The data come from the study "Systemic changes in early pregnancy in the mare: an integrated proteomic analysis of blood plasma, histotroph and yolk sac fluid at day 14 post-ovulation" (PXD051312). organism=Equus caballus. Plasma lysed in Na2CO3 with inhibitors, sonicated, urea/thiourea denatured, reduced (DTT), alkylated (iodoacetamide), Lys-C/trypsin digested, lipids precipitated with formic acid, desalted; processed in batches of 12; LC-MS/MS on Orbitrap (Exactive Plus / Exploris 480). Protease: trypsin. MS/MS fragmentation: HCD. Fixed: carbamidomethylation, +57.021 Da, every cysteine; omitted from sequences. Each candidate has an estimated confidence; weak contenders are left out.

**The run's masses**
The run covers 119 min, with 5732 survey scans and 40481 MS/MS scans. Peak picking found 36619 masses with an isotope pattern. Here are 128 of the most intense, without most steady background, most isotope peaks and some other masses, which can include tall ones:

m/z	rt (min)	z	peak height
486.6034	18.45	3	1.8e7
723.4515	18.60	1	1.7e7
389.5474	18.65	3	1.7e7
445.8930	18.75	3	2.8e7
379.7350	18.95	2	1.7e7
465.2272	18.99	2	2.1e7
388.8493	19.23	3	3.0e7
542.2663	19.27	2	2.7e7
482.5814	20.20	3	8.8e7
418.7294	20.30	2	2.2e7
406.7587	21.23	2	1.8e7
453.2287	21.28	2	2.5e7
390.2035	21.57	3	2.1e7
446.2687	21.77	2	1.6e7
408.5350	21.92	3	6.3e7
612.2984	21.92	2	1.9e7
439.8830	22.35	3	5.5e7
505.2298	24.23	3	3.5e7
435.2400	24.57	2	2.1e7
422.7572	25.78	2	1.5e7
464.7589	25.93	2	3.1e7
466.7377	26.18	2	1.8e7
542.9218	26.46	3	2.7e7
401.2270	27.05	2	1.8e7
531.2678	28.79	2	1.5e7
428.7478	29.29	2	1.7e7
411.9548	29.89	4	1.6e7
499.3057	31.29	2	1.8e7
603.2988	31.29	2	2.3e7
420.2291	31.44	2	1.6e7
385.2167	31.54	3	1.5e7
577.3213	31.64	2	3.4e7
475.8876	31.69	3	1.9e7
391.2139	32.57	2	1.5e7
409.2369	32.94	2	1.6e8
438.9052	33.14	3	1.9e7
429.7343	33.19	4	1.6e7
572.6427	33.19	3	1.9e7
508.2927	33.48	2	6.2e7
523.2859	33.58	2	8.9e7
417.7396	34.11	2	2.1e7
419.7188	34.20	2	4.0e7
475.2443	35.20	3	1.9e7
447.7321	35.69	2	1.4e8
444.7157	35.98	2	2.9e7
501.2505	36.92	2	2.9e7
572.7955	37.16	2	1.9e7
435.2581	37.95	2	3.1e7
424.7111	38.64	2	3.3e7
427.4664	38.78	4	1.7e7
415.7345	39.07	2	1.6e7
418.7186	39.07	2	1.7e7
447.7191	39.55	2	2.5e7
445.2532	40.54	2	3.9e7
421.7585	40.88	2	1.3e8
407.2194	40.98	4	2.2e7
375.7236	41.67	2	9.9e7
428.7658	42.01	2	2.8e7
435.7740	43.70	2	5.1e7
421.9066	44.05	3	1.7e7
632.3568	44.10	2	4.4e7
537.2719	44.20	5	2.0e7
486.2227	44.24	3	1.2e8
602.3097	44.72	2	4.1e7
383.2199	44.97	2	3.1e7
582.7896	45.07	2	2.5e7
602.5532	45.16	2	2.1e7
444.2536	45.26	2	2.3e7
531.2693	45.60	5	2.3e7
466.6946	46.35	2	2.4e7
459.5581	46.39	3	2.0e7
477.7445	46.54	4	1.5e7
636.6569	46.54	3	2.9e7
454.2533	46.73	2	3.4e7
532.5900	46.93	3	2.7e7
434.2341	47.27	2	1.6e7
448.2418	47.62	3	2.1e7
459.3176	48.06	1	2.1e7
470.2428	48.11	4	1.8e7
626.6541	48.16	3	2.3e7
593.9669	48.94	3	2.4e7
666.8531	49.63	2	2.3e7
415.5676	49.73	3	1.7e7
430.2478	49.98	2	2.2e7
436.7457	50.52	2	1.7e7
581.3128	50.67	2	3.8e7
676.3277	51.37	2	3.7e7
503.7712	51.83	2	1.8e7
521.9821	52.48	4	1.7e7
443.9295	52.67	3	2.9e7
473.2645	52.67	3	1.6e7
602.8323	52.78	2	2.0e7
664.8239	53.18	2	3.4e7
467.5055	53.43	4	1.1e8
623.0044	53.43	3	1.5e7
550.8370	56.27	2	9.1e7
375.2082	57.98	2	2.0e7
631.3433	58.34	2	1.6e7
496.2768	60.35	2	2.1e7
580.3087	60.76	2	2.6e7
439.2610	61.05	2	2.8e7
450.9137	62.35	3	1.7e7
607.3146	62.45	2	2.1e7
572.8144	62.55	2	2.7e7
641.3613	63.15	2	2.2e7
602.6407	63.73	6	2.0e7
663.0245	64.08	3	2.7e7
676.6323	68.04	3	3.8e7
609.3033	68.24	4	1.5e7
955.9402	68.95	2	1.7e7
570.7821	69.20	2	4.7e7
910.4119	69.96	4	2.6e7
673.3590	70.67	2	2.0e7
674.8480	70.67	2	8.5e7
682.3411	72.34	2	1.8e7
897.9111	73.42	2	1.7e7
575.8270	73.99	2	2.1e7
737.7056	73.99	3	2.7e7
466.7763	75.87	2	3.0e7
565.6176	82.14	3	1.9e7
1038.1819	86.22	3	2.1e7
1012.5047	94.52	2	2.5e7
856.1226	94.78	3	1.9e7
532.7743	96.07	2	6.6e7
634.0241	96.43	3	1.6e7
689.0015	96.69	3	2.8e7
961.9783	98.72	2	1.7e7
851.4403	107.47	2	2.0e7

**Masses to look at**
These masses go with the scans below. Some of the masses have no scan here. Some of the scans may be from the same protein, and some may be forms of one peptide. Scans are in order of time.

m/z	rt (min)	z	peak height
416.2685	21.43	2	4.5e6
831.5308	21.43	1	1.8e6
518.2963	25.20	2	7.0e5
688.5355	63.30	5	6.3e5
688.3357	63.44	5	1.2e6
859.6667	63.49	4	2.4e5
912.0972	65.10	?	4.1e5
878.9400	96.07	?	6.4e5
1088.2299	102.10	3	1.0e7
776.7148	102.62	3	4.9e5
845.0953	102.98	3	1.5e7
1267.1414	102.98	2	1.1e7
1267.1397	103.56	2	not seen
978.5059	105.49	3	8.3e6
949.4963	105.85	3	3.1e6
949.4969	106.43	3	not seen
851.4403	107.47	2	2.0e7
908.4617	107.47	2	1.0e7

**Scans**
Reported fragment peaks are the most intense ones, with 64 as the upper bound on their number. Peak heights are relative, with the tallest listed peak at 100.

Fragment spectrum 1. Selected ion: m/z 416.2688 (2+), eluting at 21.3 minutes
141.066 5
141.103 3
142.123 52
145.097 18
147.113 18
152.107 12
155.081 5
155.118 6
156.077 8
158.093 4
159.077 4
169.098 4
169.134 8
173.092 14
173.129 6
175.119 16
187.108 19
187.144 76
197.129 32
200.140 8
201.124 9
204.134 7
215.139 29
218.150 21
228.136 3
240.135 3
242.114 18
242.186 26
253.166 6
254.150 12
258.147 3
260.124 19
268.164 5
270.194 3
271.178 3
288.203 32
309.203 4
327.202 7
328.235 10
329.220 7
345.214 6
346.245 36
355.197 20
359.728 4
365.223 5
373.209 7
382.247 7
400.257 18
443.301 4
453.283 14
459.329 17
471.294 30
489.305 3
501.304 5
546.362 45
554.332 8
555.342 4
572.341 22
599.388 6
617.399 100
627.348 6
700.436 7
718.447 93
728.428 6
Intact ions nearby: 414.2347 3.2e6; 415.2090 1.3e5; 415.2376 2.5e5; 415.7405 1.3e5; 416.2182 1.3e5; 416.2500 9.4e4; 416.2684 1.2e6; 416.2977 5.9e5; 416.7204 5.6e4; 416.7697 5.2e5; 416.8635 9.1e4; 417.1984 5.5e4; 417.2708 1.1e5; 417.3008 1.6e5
Annotation: 147.113 [y1 +K], 218.150 [y2 +A], 346.245 [y3 +K], 459.329 [y4 +L], 546.362 [y5 +S], 617.399 [y6 +A], 309.203 [y6++], 718.447 [y7 +T], 359.728 [y7++], 215.139 [b2 +IT], 373.209 [b4 +AS], 200.140 [y2-H2O], 201.124 [y2-NH3], 328.235 [y3-H2O], 329.220 [y3-NH3], 599.388 [y6-H2O], 700.436 [y7-H2O], 197.129 [b2-H2O], 268.164 [b3-H2O], 355.197 [b4-H2O], 187.144 [a2], 345.214 [a4], 141.066 [int. AS-H2O], 145.097 [int. TA-CO], 155.081 [int. TA-H2O], 159.077 [int. AS], 173.092 [int. TA], 242.114 [int. TAS-H2O], 242.186 [int. LK], 260.124 [int. TAS], 400.257 [int. ASLK]
Peptide call: ITASLKAK, confident
Protein: GM2 activator protein (GM2A, Q3S4D6)

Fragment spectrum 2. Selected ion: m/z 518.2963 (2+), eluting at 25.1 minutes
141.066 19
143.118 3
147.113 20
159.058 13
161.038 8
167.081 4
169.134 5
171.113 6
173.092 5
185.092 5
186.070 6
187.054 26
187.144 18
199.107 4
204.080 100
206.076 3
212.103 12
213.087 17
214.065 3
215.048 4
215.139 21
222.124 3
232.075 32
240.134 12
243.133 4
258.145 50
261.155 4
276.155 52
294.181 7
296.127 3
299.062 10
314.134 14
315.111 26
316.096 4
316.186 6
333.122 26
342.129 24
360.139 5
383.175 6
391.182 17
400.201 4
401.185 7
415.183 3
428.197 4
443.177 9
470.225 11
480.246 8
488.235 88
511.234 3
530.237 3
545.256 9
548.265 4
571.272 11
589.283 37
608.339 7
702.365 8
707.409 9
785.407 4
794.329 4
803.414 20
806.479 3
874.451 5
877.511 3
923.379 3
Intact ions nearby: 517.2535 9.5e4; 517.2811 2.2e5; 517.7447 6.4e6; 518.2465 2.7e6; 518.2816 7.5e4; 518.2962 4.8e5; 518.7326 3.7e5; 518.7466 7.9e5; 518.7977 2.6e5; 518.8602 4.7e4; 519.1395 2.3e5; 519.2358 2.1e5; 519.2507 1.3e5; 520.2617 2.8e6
Annotation: 147.113 [y1 +K], 294.181 [y2 +F], 480.246 [y4 +GE], 608.339 [y5 +K], 707.409 [y6 +V], 806.479 [y7 +V], 877.511 [y8 +A], 141.066 [b2-H2O], 212.103 [b3-H2O]
Peptide call: GTAVVKGEFK, fairly confident
Protein: Thioredoxin-dependent peroxide reductase, mitochondrial (PRDX3, F6Z7J2)
Probable second peptide in the scan: CATITPDEK, charge 2, m/z 517.74; its peaks: 232.075 [b2], 276.155 [y2], 333.122 [b3], 391.182 [y3], 488.235 [y4], 589.283 [y5], 702.365 [y6], 803.414 [y7], 874.451 [y8]

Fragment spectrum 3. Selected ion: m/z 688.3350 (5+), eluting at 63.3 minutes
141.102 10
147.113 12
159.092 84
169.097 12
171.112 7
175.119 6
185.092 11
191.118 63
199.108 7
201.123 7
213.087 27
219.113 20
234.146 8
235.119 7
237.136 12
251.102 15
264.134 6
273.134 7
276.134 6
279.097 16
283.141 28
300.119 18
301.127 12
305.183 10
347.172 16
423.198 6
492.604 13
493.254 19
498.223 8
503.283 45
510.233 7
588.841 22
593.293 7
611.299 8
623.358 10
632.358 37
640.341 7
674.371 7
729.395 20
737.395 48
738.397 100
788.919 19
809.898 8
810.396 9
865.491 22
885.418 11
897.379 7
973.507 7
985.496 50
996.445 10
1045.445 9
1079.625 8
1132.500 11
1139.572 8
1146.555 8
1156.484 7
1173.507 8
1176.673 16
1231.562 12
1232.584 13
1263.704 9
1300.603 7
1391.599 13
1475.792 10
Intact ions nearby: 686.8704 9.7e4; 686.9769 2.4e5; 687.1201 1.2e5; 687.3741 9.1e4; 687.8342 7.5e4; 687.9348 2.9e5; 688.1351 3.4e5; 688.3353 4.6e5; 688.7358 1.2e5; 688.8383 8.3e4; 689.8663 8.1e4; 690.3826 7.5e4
Annotation: 147.113 [y1 +K], 234.146 [y2 +S], 305.183 [y3 +A], 503.283 [y5 +PT], 640.341 [y6 +H], 737.395 [y7 +P], 865.491 [y8 +K], 1079.625 [y10 +TI], 1176.673 [y11 +P], 588.841 [y11++], 1263.704 [y12 +S], 632.358 [y12++], 1475.792 [y14 +PD], 738.397 [y14++], 492.604 [y14+++], 788.919 [y15++ +T], 219.113 [b2 +AF], 347.172 [b3 +Q], 510.233 [b4 +Y], 1132.500 [b10], 1391.599 [b12 +VC], 623.358 [y12-H2O++], 729.395 [y14-H2O++], 191.118 [a2], 141.102 [int. PA-CO], 169.097 [int. PA], 171.112 [int. TP-CO], 185.092 [int. SP], 199.108 [int. TP], 213.087 [int. PD], 235.119 [int. PH], 273.134 [int. NW-CO], 276.134 [int. FQ], 283.141 [int. PAN], 300.119 [int. PDS], 301.127 [int. NW], 423.198 [int. HGEV], 498.223 [int. PDSPT], 159.092 [immonium W]
Peptide call: AFQYVEAHGEVCPANWTPDSPTIKPHPTASK with an M+2 precursor, fairly confident
Protein: Thioredoxin-dependent peroxide reductase, mitochondrial (PRDX3, F6Z7J2)

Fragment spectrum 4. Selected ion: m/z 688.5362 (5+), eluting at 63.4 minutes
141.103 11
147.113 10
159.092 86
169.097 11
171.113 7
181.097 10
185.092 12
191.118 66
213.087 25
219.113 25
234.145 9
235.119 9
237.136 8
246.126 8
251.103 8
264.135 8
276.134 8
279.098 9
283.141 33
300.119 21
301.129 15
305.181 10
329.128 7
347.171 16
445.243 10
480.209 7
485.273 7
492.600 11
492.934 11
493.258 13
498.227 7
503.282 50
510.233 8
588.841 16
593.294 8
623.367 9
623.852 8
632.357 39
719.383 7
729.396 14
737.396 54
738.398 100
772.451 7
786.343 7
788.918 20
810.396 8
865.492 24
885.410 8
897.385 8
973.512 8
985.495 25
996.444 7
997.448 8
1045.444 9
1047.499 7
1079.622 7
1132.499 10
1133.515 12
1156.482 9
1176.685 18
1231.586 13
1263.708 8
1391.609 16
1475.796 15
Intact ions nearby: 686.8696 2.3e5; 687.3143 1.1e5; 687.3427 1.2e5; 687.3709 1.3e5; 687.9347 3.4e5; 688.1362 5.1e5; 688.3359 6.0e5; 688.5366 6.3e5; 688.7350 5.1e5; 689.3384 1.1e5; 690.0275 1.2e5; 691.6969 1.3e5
Annotation: 147.113 [y1 +K], 234.145 [y2 +S], 305.181 [y3 +A], 503.282 [y5 +PT], 737.396 [y7 +PH], 865.492 [y8 +K], 1079.622 [y10 +TI], 1176.685 [y11 +P], 588.841 [y11++], 1263.708 [y12 +S], 632.357 [y12++], 1475.796 [y14 +PD], 738.398 [y14++], 492.600 [y14+++], 788.918 [y15++ +T], 219.113 [b2 +AF], 347.171 [b3 +Q], 510.233 [b4 +Y], 1132.499 [b10], 1231.586 [b11 +V], 1391.609 [b12 +C], 485.273 [y5-H2O], 719.383 [y7-H2O], 729.396 [y14-H2O++], 191.118 [a2], 141.103 [int. PA-CO], 169.097 [int. PA], 185.092 [int. SP], 213.087 [int. PD], 235.119 [int. PH], 276.134 [int. FQ], 283.141 [int. PAN], 300.119 [int. PDS], 301.129 [int. NW], 329.128 [int. CPA], 159.092 [immonium W], 492.934 [y14+++ M+1]
Peptide call: AFQYVEAHGEVCPANWTPDSPTIKPHPTASK with an M+3 precursor, confident
Protein: Thioredoxin-dependent peroxide reductase, mitochondrial (PRDX3, F6Z7J2)

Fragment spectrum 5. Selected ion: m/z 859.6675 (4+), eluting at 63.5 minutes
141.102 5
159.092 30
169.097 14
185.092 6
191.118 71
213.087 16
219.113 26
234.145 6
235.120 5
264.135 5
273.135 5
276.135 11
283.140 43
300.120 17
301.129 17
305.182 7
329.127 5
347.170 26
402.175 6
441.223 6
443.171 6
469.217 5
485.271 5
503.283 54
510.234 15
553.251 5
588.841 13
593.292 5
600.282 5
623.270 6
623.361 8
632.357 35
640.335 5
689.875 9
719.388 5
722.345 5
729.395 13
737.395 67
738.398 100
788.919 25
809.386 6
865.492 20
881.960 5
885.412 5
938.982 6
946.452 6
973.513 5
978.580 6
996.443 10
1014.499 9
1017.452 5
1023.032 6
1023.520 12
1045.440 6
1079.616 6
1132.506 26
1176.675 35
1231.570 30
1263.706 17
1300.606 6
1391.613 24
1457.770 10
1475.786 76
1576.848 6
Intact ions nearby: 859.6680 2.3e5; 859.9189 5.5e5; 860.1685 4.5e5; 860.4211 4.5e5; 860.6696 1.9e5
Annotation: 234.145 [y2 +SK], 305.182 [y3 +A], 503.283 [y5 +PT], 640.335 [y6 +H], 737.395 [y7 +P], 865.492 [y8 +K], 978.580 [y9 +I], 1079.616 [y10 +T], 1176.675 [y11 +P], 588.841 [y11++], 1263.706 [y12 +S], 632.357 [y12++], 689.875 [y13++ +D], 1475.786 [y14 +P], 738.398 [y14++], 1576.848 [y15 +T], 788.919 [y15++], 881.960 [y16++ +W], 938.982 [y17++ +N], 1023.032 [y19++ +PA], 219.113 [b2 +AF], 347.170 [b3 +Q], 510.234 [b4 +Y], 809.386 [b7 +VEA], 1132.506 [b10 +HGE], 1231.570 [b11 +V], 1391.613 [b12 +C], 485.271 [y5-H2O], 719.388 [y7-H2O], 1457.770 [y14-H2O], 729.395 [y14-H2O++], 191.118 [a2], 141.102 [int. PA-CO], 169.097 [int. PA], 185.092 [int. SP], 213.087 [int. PD], 235.120 [int. PH], 273.135 [int. NW-CO], 276.135 [int. FQ], 283.140 [int. PAN], 300.120 [int. PDS], 301.129 [int. NW], 329.127 [int. CPA], 402.175 [int. NWT], 443.171 [int. CPAN], 469.217 [int. PANW], 159.092 [immonium W]
Peptide call: AFQYVEAHGEVCPANWTPDSPTIKPHPTASK, confident
Protein: Thioredoxin-dependent peroxide reductase, mitochondrial (PRDX3, F6Z7J2)

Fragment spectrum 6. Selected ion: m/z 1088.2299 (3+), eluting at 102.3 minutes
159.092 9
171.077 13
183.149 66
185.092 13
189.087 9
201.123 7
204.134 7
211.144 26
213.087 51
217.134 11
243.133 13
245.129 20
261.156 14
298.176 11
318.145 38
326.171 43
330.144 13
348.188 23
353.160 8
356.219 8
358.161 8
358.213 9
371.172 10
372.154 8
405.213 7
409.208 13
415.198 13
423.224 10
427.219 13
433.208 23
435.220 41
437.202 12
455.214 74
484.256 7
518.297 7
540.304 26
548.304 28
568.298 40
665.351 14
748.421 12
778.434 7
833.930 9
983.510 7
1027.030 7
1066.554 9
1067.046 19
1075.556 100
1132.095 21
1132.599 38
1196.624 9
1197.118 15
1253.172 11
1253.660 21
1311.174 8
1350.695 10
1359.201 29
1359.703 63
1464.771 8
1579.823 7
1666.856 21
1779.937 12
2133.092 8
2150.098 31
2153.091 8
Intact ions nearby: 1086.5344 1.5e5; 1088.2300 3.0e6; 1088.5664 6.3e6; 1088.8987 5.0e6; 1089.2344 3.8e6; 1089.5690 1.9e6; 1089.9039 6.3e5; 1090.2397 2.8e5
Annotation: 204.134 [y2 +GK], 261.156 [y3 +G], 348.188 [y4 +S], 435.220 [y5 +S], 548.304 [y6 +L], 748.421 [y8 +SI], 1579.823 [y15], 1666.856 [y16 +S], 833.930 [y16++], 1779.937 [y17 +L], 983.510 [y18++ +W], 1027.030 [y19++ +S], 2150.098 [y20 +P], 1075.556 [y20++], 1132.095 [y21++ +L], 1196.624 [y22++ +E], 1359.201 [y25++ +PDL], 189.087 [b2 +ST], 433.208 [b4 +FP], 2133.092 [y20-NH3], 1066.554 [y20-H2O++], 1067.046 [y20-NH3++], 1350.695 [y25-NH3++], 171.077 [b2-H2O], 318.145 [b3-H2O], 415.198 [b4-H2O], 405.213 [a4], 183.149 [int. PL-CO], 185.092 [int. PS], 201.123 [int. LS], 211.144 [int. PL], 213.087 [int. PD], 217.134 [int. FP-CO], 243.133 [int. LE], 245.129 [int. FP], 298.176 [int. LPS], 326.171 [int. LPD], 353.160 [int. PSW-H2O], 356.219 [int. LEL], 358.161 [int. DLE], 358.213 [int. FPL], 371.172 [int. PSW], 423.224 [int. PLPD], 427.219 [int. ELPS], 455.214 [int. PDLE], 484.256 [int. LPSW], 568.298 [int. PDLEL], 665.351 [int. PLPDLE], 159.092 [immonium W], 1132.599 [y21++ M+1], 1197.118 [y22++ M+1], 1359.703 [y25++ M+1]
Peptide call: STFPLPDLELPSWLSNGNYRVQSILSSGGK, confident
Protein: GM2 activator protein (GM2A, Q3S4D6)

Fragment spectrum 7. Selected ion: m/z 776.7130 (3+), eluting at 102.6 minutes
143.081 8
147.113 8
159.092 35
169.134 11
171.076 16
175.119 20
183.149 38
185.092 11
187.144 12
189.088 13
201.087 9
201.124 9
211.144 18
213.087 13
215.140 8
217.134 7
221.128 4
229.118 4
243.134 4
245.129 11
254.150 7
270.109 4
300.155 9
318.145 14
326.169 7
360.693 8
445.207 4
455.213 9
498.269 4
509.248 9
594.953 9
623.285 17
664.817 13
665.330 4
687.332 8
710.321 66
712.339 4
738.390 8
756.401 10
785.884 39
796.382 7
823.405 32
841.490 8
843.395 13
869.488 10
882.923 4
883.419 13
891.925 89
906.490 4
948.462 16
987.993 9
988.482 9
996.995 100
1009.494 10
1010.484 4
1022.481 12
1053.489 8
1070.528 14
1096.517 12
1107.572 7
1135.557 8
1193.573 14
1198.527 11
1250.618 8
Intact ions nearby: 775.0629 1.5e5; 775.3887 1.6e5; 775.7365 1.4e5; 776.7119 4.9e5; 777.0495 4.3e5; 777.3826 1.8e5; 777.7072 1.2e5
Annotation: 175.119 [y1 +R], 509.248 [y4 +GNY], 623.285 [y5 +N], 710.321 [y6 +S], 823.405 [y7 +L], 1009.494 [y8 +W], 1096.517 [y9 +S], 1193.573 [y10 +P], 785.884 [y13++ +LE[Cation:Na]L], 843.395 [y14++ +D], 891.925 [y15++ +P], 948.462 [y16++ +L], 996.995 [y17++ +P], 1070.528 [y18++ +F], 189.088 [b2 +ST], 1022.481 [b9], 1135.557 [b10 +L], 882.923 [y15-H2O++], 883.419 [y15-NH3++], 987.993 [y17-H2O++], 988.482 [y17-NH3++], 171.076 [b2-H2O], 318.145 [b3-H2O], 1107.572 [a10], 183.149 [int. PL-CO], 185.092 [int. PS], 201.124 [int. LS], 211.144 [int. PL], 213.087 [int. PD], 217.134 [int. FP-CO], 229.118 [int. DL], 245.129 [int. FP], 326.169 [int. LPD], 687.332 [int. PLPDLE[Cation:Na]], 159.092 [immonium W]
Peptide call: STFPLPDLELPSWLSNGNYR + a sodium ion in place of a proton (+21.982 Da) (site open), fairly confident
Protein: GM2 activator protein (GM2A, Q3S4D6)

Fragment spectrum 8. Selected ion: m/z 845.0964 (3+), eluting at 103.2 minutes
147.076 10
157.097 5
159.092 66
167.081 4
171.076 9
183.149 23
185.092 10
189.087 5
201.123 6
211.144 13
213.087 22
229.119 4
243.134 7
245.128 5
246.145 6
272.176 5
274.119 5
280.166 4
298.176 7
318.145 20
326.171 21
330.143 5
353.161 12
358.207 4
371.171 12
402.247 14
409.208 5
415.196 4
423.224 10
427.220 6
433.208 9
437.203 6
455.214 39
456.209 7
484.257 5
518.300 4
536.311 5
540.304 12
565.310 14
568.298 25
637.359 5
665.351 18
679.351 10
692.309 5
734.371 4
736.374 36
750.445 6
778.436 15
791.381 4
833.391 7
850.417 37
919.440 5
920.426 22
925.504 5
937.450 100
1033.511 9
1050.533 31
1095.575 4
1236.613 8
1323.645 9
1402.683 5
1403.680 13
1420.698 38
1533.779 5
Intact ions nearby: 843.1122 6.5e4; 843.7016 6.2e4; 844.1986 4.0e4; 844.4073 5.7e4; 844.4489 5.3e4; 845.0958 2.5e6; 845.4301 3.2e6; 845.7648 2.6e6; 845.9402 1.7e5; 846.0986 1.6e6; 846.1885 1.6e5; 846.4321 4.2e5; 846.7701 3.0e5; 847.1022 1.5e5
Compared with scan 6, the neutral mass is about 729.40 Da lighter. Recurring here: that scan's b2 and b4. Shifted by that mass: that scan's y15 to 850.417 (y7 here), y16 to 937.450 (y8 here), y17 to 1050.533 (y9 here), y20 to 1420.698 (y12 here).
Annotation: 147.076 [y1 +Q], 246.145 [y2 +V], 402.247 [y3 +R], 565.310 [y4 +Y], 679.351 [y5 +N], 736.374 [y6 +G], 850.417 [y7 +N], 937.450 [y8 +S], 1050.533 [y9 +L], 1236.613 [y10 +W], 1323.645 [y11 +S], 1420.698 [y12 +P], 1533.779 [y13 +L], 189.087 [b2 +ST], 433.208 [b4 +FP], 229.119 [y2-NH3], 833.391 [y7-NH3], 919.440 [y8-H2O], 920.426 [y8-NH3], 1033.511 [y9-NH3], 1402.683 [y12-H2O], 1403.680 [y12-NH3], 171.076 [b2-H2O], 318.145 [b3-H2O], 415.196 [b4-H2O], 1095.575 [b10-H2O], 157.097 [int. PS-CO], 167.081 [int. PS-H2O], 183.149 [int. PL-CO], 185.092 [int. PS], 201.123 [int. LS], 211.144 [int. PL], 213.087 [int. PD], 243.134 [int. LE], 245.128 [int. FP], 274.119 [int. SW], 280.166 [int. LPS-H2O], 298.176 [int. LPS], 326.171 [int. LPD], 353.161 [int. PSW-H2O], 371.171 [int. PSW], 423.224 [int. PLPD], 427.220 [int. ELPS], 455.214 [int. PDLE], 484.257 [int. LPSW], 536.311 [int. PLPDL], 568.298 [int. PDLEL], 665.351 [int. PLPDLE], 159.092 [immonium W]
Peptide call: STFPLPDLELPSWLSNGNYRVQ, confident
Protein: GM2 activator protein (GM2A, Q3S4D6)

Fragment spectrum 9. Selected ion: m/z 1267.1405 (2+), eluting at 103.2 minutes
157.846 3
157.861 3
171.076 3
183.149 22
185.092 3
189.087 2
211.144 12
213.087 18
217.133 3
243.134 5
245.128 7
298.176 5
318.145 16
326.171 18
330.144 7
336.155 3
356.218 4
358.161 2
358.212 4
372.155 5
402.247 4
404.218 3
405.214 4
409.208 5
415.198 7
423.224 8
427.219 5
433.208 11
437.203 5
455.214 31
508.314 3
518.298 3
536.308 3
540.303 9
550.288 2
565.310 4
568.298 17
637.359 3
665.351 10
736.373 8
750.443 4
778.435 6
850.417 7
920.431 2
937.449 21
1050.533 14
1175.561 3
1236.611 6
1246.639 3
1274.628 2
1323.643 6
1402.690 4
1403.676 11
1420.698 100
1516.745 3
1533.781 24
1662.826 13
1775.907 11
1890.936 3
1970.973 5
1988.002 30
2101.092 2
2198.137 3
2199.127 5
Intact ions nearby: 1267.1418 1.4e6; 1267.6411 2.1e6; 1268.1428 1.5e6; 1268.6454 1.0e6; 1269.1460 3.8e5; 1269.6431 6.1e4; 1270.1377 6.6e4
Same neutral mass as scan 8, in a different charge state and at about the same time. Recurring here: that scan's y6, y7, y8, y9, y10, y11, y12 and y13.
Annotation: 402.247 [y3 +RVQ], 565.310 [y4 +Y], 736.373 [y6 +GN], 850.417 [y7 +N], 937.449 [y8 +S], 1050.533 [y9 +L], 1236.611 [y10 +W], 1323.643 [y11 +S], 1420.698 [y12 +P], 1533.781 [y13 +L], 1662.826 [y14 +E], 1775.907 [y15 +L], 1890.936 [y16 +D], 1988.002 [y17 +P], 2198.137 [y19 +PL], 189.087 [b2 +ST], 336.155 [b3 +F], 433.208 [b4 +P], 920.431 [y8-NH3], 1402.690 [y12-H2O], 1403.676 [y12-NH3], 1516.745 [y13-NH3], 1970.973 [y17-NH3], 171.076 [b2-H2O], 318.145 [b3-H2O], 415.198 [b4-H2O], 405.214 [a4], 183.149 [int. PL-CO], 185.092 [int. PS], 211.144 [int. PL], 213.087 [int. PD], 217.133 [int. FP-CO], 243.134 [int. LE], 245.128 [int. FP], 298.176 [int. LPS], 326.171 [int. LPD], 356.218 [int. LEL], 358.161 [int. DLE], 358.212 [int. FPL], 423.224 [int. PLPD], 427.219 [int. ELPS], 455.214 [int. PDLE], 536.308 [int. PLPDL], 568.298 [int. PDLEL], 665.351 [int. PLPDLE], 2199.127 [y19 M+1]
Peptide call: STFPLPDLELPSWLSNGNYRVQ, confident
Protein: GM2 activator protein (GM2A, Q3S4D6)

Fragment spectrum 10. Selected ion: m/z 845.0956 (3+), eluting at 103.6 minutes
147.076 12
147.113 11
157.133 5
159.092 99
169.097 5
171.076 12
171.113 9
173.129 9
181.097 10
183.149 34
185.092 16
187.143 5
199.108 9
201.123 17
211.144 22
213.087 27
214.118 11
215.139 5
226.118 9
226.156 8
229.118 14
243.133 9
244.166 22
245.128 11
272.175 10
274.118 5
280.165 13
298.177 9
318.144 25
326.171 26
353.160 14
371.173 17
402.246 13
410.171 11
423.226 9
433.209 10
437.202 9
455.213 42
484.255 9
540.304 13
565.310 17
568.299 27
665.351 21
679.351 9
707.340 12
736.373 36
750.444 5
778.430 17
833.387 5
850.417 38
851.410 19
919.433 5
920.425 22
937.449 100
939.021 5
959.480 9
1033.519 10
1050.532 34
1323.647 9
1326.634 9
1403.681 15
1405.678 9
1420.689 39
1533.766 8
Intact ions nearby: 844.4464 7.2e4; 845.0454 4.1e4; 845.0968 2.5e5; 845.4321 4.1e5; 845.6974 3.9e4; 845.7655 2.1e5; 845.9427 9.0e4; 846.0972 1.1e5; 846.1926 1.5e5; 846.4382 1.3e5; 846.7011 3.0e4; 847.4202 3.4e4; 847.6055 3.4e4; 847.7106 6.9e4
Same neutral mass as scan 9, in a different charge state and at about the same time. Recurring here: that scan's y3, y4, y6, y7, y8, y9, y11 and y12.
Annotation: 147.076 [y1 +Q], 402.246 [y3 +RV], 565.310 [y4 +Y], 679.351 [y5 +N], 736.373 [y6 +G], 850.417 [y7 +N], 937.449 [y8 +S], 1050.532 [y9 +L], 1323.647 [y11 +SW], 1420.689 [y12 +P], 433.209 [b4], 229.118 [y2-NH3], 833.387 [y7-NH3], 919.433 [y8-H2O], 920.425 [y8-NH3], 1403.681 [y12-NH3], 171.076 [b2-H2O], 318.144 [b3-H2O], 173.129 [int. LS-CO], 183.149 [int. PL-CO], 185.092 [int. PS], 201.123 [int. LS], 211.144 [int. PL], 213.087 [int. PD], 215.139 [int. LE-CO], 243.133 [int. LE], 245.128 [int. FP], 274.118 [int. SW], 280.165 [int. LPS-H2O], 298.177 [int. LPS], 326.171 [int. LPD], 353.160 [int. PSW-H2O], 371.173 [int. PSW], 423.226 [int. PLPD], 455.213 [int. PDLE], 484.255 [int. LPSW], 568.299 [int. PDLEL], 665.351 [int. PLPDLE], 159.092 [immonium W]
Peptide call: STFPLPDLELPSWLSNGNYRVQ, confident
Protein: GM2 activator protein (GM2A, Q3S4D6)

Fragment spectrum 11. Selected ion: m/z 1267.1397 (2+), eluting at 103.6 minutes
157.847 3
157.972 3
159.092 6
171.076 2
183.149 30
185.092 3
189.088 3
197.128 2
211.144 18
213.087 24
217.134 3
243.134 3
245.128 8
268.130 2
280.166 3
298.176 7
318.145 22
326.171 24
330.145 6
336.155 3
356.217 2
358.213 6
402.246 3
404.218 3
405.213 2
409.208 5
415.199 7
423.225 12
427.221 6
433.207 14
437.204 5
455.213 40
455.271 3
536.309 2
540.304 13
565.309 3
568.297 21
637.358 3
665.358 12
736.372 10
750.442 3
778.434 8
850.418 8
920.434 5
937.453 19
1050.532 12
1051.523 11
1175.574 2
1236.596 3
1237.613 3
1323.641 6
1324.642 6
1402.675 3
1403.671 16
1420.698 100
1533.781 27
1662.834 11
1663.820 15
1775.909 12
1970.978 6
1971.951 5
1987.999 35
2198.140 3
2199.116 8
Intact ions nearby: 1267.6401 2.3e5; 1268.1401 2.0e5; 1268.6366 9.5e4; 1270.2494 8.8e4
Same neutral mass as scan 10, at another charge and at about the same time. Recurring here: scan 10's y3, y4, y6, y7, y8, y9, y11 and y12.
Annotation: 402.246 [y3 +RVQ], 565.309 [y4 +Y], 736.372 [y6 +GN], 850.418 [y7 +N], 937.453 [y8 +S], 1050.532 [y9 +L], 1236.596 [y10 +W], 1323.641 [y11 +S], 1420.698 [y12 +P], 1533.781 [y13 +L], 1662.834 [y14 +E], 1775.909 [y15 +L], 1987.999 [y17 +PD], 2198.140 [y19 +PL], 189.088 [b2 +ST], 336.155 [b3 +F], 433.207 [b4 +P], 920.434 [y8-NH3], 1402.675 [y12-H2O], 1403.671 [y12-NH3], 1970.978 [y17-NH3], 171.076 [b2-H2O], 318.145 [b3-H2O], 415.199 [b4-H2O], 405.213 [a4], 183.149 [int. PL-CO], 185.092 [int. PS], 211.144 [int. PL], 213.087 [int. PD], 217.134 [int. FP-CO], 243.134 [int. LE], 245.128 [int. FP], 280.166 [int. LPS-H2O], 298.176 [int. LPS], 326.171 [int. LPD], 356.217 [int. LEL], 358.213 [int. FPL], 423.225 [int. PLPD], 427.221 [int. ELPS], 455.213 [int. PDLE], 536.309 [int. PLPDL], 568.297 [int. PDLEL], 159.092 [immonium W], 1324.642 [y11 M+1]
Peptide call: STFPLPDLELPSWLSNGNYRVQ, confident
Protein: GM2 activator protein (GM2A, Q3S4D6)

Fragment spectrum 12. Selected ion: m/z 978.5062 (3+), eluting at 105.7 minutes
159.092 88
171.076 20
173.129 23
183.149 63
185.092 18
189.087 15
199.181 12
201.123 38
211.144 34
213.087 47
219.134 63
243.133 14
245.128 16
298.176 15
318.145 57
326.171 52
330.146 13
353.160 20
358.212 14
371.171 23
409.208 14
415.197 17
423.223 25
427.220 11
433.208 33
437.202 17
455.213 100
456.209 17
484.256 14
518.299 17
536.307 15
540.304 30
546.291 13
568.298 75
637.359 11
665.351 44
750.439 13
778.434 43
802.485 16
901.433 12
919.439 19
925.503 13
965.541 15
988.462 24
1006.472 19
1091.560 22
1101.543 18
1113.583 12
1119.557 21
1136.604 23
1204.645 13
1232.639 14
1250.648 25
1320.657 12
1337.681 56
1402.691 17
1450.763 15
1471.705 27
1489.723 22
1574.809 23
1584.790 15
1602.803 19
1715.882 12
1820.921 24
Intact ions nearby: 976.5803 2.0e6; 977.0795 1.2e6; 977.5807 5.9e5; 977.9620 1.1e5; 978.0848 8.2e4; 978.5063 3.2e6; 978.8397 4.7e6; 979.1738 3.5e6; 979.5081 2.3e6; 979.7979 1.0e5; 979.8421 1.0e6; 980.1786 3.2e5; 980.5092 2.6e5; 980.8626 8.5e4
Against scan 6, this peptide measures about 329.17 Da lighter. The peaks in common include that scan's b2 and b4. Shifted by that mass: scan 6's y6 to 219.134 (y2 here), y15 to 1250.648 (y11 here), y16 to 1337.681 (y12 here), y17 to 1450.763 (y13 here), y20 to 1820.921 (y16 here).
Annotation: 219.134 [y2 +LS], 802.485 [y7], 965.541 [y8 +Y], 1136.604 [y10 +GN], 1250.648 [y11 +N], 1337.681 [y12 +S], 1450.763 [y13 +L], 1820.921 [y16 +PSW], 189.087 [b2 +ST], 433.208 [b4 +FP], 546.291 [b5 +L], 1113.583 [b10], 201.123 [y2-H2O], 1232.639 [y11-H2O], 1320.657 [y12-NH3], 171.076 [b2-H2O], 318.145 [b3-H2O], 415.197 [b4-H2O], 518.299 [a5], 298.176 [int. LPS], 326.171 [int. LPD], 353.160 [int. PSW-H2O], 358.212 [int. FPL], 371.171 [int. PSW], 423.223 [int. PLPD], 427.220 [int. ELPS], 455.213 [int. PDLE], 484.256 [int. LPSW], 536.307 [int. PLPDL], 568.298 [int. PDLEL], 665.351 [int. PLPDLE], 159.092 [immonium W]
Peptide call: STFPLPDLELPSWLSNGNYRVQSILS, fairly confident
Protein: GM2 activator protein (GM2A, Q3S4D6)

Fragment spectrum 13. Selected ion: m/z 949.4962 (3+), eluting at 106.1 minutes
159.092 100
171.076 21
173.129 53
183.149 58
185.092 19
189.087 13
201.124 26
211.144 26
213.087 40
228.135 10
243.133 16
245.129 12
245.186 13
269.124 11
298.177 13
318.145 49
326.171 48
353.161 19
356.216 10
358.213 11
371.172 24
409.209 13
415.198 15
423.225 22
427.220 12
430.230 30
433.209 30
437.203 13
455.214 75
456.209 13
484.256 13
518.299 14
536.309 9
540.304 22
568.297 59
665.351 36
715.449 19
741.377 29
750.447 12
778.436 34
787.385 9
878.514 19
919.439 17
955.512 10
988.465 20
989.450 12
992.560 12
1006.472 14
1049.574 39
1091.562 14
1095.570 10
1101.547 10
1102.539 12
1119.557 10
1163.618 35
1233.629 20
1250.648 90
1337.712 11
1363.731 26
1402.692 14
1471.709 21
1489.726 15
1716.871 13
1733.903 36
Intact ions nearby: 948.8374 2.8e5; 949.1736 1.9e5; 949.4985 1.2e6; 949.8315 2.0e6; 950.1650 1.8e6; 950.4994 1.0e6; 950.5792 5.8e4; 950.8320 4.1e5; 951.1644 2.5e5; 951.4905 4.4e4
Relative to scan 12, this peptide measures about 87.03 Da lighter. Recurring here: that scan's b2 and b4. Shifted by that mass: that scan's y7 to 715.449 (y6 here), y8 to 878.514 (y7 here), y10 to 1049.574 (y9 here), y11 to 1163.618 (y10 here), y12 to 1250.648 (y11 here).
Annotation: 245.186 [y2 +IL], 715.449 [y6], 878.514 [y7 +Y], 992.560 [y8 +N], 1049.574 [y9 +G], 1163.618 [y10 +N], 1250.648 [y11 +S], 1363.731 [y12 +L], 1733.903 [y15 +PSW], 189.087 [b2 +ST], 433.209 [b4 +FP], 1233.629 [y11-NH3], 1716.871 [y15-NH3], 171.076 [b2-H2O], 318.145 [b3-H2O], 415.198 [b4-H2O], 1095.570 [b10-H2O], 298.177 [int. LPS], 326.171 [int. LPD], 353.161 [int. PSW-H2O], 356.216 [int. LEL], 358.213 [int. FPL], 371.172 [int. PSW], 423.225 [int. PLPD], 427.220 [int. ELPS], 455.214 [int. PDLE], 484.256 [int. LPSW], 536.309 [int. PLPDL], 568.297 [int. PDLEL], 665.351 [int. PLPDLE], 159.092 [immonium W]
Peptide call: STFPLPDLELPSWLSNGNYRVQSIL, fairly confident
Protein: GM2 activator protein (GM2A, Q3S4D6)

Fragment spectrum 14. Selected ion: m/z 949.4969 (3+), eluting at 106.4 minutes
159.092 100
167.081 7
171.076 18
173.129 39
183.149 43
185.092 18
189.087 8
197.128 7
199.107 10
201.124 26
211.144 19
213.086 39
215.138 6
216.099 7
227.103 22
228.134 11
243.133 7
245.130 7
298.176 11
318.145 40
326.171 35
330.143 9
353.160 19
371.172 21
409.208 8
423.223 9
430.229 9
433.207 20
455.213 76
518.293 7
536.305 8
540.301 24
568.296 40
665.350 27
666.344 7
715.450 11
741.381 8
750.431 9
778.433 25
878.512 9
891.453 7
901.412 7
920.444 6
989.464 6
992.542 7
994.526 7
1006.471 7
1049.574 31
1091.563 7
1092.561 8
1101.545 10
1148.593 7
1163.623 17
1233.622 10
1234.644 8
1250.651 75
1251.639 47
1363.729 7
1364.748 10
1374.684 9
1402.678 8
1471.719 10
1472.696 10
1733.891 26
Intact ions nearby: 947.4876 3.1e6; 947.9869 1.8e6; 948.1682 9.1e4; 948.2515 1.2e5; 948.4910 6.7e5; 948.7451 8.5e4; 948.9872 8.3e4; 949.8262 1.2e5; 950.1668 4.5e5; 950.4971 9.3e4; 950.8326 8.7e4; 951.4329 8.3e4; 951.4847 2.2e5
Same precursor as scan 13 and at about the same time. The peaks in common include that scan's y6, y7, y8, y9, y10, y11, y12 and y15.
Annotation: 715.450 [y6], 878.512 [y7 +Y], 992.542 [y8 +N], 1049.574 [y9 +G], 1163.623 [y10 +N], 1250.651 [y11 +S], 1363.729 [y12 +L], 1733.891 [y15 +PSW], 189.087 [b2 +ST], 433.207 [b4 +FP], 1233.622 [y11-NH3], 171.076 [b2-H2O], 318.145 [b3-H2O], 298.176 [int. LPS], 326.171 [int. LPD], 353.160 [int. PSW-H2O], 371.172 [int. PSW], 423.223 [int. PLPD], 455.213 [int. PDLE], 536.305 [int. PLPDL], 568.296 [int. PDLEL], 665.350 [int. PLPDLE], 159.092 [immonium W]
Peptide call: STFPLPDLELPSWLSNGNYRVQSIL, fairly confident
Protein: GM2 activator protein (GM2A, Q3S4D6)

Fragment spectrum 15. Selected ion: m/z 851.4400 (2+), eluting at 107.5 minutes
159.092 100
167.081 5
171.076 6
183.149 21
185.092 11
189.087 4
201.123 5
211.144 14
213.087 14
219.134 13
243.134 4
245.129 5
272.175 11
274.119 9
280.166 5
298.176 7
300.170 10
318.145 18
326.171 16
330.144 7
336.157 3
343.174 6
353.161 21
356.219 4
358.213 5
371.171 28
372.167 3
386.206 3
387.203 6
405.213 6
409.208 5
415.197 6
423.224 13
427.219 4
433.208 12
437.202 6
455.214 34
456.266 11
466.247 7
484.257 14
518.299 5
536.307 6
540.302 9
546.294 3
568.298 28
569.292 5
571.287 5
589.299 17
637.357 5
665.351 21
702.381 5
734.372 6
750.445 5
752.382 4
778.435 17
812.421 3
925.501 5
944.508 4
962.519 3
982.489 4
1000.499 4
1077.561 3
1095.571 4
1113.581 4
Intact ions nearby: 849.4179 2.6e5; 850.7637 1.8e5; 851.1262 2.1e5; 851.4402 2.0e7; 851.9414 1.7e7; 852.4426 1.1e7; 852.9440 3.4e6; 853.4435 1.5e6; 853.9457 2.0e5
Against scan 11, the neutral mass is about 831.40 Da lighter. The peaks in common include that scan's b2, b3 and b4. Moved by the same mass: scan 11's y9 to 219.134 (y2 here), y12 to 589.299 (y5 here), y13 to 702.381 (y6 here), y15 to 944.508 (y8 here).
Annotation: 219.134 [y2 +LS], 405.213 [y3 +W], 589.299 [y5 +PS], 702.381 [y6 +L], 944.508 [y8 +LE], 189.087 [b2 +ST], 336.157 [b3 +F], 433.208 [b4 +P], 546.294 [b5 +L], 1000.499 [b9], 1113.581 [b10 +L], 201.123 [y2-H2O], 387.203 [y3-H2O], 571.287 [y5-H2O], 171.076 [b2-H2O], 318.145 [b3-H2O], 415.197 [b4-H2O], 982.489 [b9-H2O], 1095.571 [b10-H2O], 518.299 [a5], 280.166 [int. LPS-H2O], 298.176 [int. LPS], 326.171 [int. LPD], 353.161 [int. PSW-H2O], 356.219 [int. LEL], 358.213 [int. FPL], 371.171 [int. PSW], 423.224 [int. PLPD], 427.219 [int. ELPS], 455.214 [int. PDLE], 484.257 [int. LPSW], 536.307 [int. PLPDL], 568.298 [int. PDLEL], 665.351 [int. PLPDLE], 159.092 [immonium W]
Peptide call: STFPLPDLELPSWLS, confident
Protein: GM2 activator protein (GM2A, Q3S4D6)

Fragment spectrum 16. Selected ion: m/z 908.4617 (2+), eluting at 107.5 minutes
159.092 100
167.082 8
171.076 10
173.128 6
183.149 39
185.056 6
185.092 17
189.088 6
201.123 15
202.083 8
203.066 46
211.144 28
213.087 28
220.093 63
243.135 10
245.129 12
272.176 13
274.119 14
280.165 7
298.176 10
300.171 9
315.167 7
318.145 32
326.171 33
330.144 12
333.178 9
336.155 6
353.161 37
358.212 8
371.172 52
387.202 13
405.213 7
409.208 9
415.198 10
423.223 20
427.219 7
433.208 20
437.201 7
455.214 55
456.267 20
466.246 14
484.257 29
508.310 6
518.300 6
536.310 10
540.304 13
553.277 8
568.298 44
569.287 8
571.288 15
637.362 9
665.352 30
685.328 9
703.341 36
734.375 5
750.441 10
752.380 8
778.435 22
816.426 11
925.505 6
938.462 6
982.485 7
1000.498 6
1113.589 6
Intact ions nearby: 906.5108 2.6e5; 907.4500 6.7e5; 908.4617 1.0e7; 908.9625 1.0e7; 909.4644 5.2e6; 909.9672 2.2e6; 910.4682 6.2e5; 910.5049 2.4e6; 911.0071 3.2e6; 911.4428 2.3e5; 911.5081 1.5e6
Relative to scan 15, this peptide measures about 114.04 Da heavier. The two peak together, so the shorter may have broken off the longer in the ion source. Recurring here: that scan's b2, b3, b4, b9 and b10. Shifted by that mass: scan 15's y2 to 333.178 (y3 here), y5 to 703.341 (y6 here), y6 to 816.426 (y7 here).
Annotation: 220.093 [y2 +SN], 333.178 [y3 +L], 703.341 [y6 +PSW], 816.426 [y7 +L], 189.088 [b2 +ST], 336.155 [b3 +F], 433.208 [b4 +P], 1000.498 [b9], 1113.589 [b10 +L], 202.083 [y2-H2O], 203.066 [y2-NH3], 315.167 [y3-H2O], 685.328 [y6-H2O], 171.076 [b2-H2O], 318.145 [b3-H2O], 415.198 [b4-H2O], 982.485 [b9-H2O], 405.213 [a4], 280.165 [int. LPS-H2O], 298.176 [int. LPS], 326.171 [int. LPD], 353.161 [int. PSW-H2O], 358.212 [int. FPL], 371.172 [int. PSW], 387.202 [int. SWL], 423.223 [int. PLPD], 427.219 [int. ELPS], 455.214 [int. PDLE], 484.257 [int. LPSW], 536.310 [int. PLPDL], 568.298 [int. PDLEL], 571.288 [int. PSWLS], 665.352 [int. PLPDLE], 159.092 [immonium W]
Peptide call: STFPLPDLELPSWLSN, fairly confident
Protein: GM2 activator protein (GM2A, Q3S4D6)

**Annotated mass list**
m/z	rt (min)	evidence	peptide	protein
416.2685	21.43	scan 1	ITASLKAK	GM2A
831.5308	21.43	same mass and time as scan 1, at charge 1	ITASLKAK	GM2A
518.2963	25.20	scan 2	GTAVVKGEFK	PRDX3
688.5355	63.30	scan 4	AFQYVEAHGEVCPANWTPDSPTIKPHPTASK with an M+3 precursor	PRDX3
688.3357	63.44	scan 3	AFQYVEAHGEVCPANWTPDSPTIKPHPTASK with an M+2 precursor	PRDX3
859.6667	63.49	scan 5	AFQYVEAHGEVCPANWTPDSPTIKPHPTASK	PRDX3
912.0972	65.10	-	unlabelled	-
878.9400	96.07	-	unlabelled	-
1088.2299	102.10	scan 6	STFPLPDLELPSWLSNGNYRVQSILSSGGK	GM2A
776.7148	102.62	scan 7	STFPLPDLELPSWLSNGNYR and a sodium ion in place of a proton (+21.982 Da), position not fixed by the fragments	GM2A
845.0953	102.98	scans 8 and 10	STFPLPDLELPSWLSNGNYRVQ	GM2A
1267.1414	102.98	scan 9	STFPLPDLELPSWLSNGNYRVQ	GM2A
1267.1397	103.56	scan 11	STFPLPDLELPSWLSNGNYRVQ	GM2A
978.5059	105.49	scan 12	STFPLPDLELPSWLSNGNYRVQSILS	GM2A
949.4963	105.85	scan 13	STFPLPDLELPSWLSNGNYRVQSIL	GM2A
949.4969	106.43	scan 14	STFPLPDLELPSWLSNGNYRVQSIL	GM2A
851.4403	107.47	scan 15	STFPLPDLELPSWLS	GM2A
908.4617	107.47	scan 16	STFPLPDLELPSWLSN	GM2A

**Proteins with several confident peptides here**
- Scans 1, 6, 7, 8, 9, 10, 11, 12, 13, 14, 15 and 16: 8 peptides of GM2 activator protein (GM2A, Q3S4D6). These scans cover residues 150-179 and 186-193 of its 193 residues.
- Scans 2, 3, 4 and 5: 2 peptides of Thioredoxin-dependent peroxide reductase, mitochondrial (PRDX3, F6Z7J2). These scans cover residues 170-179 and 314-344 of its 351 residues.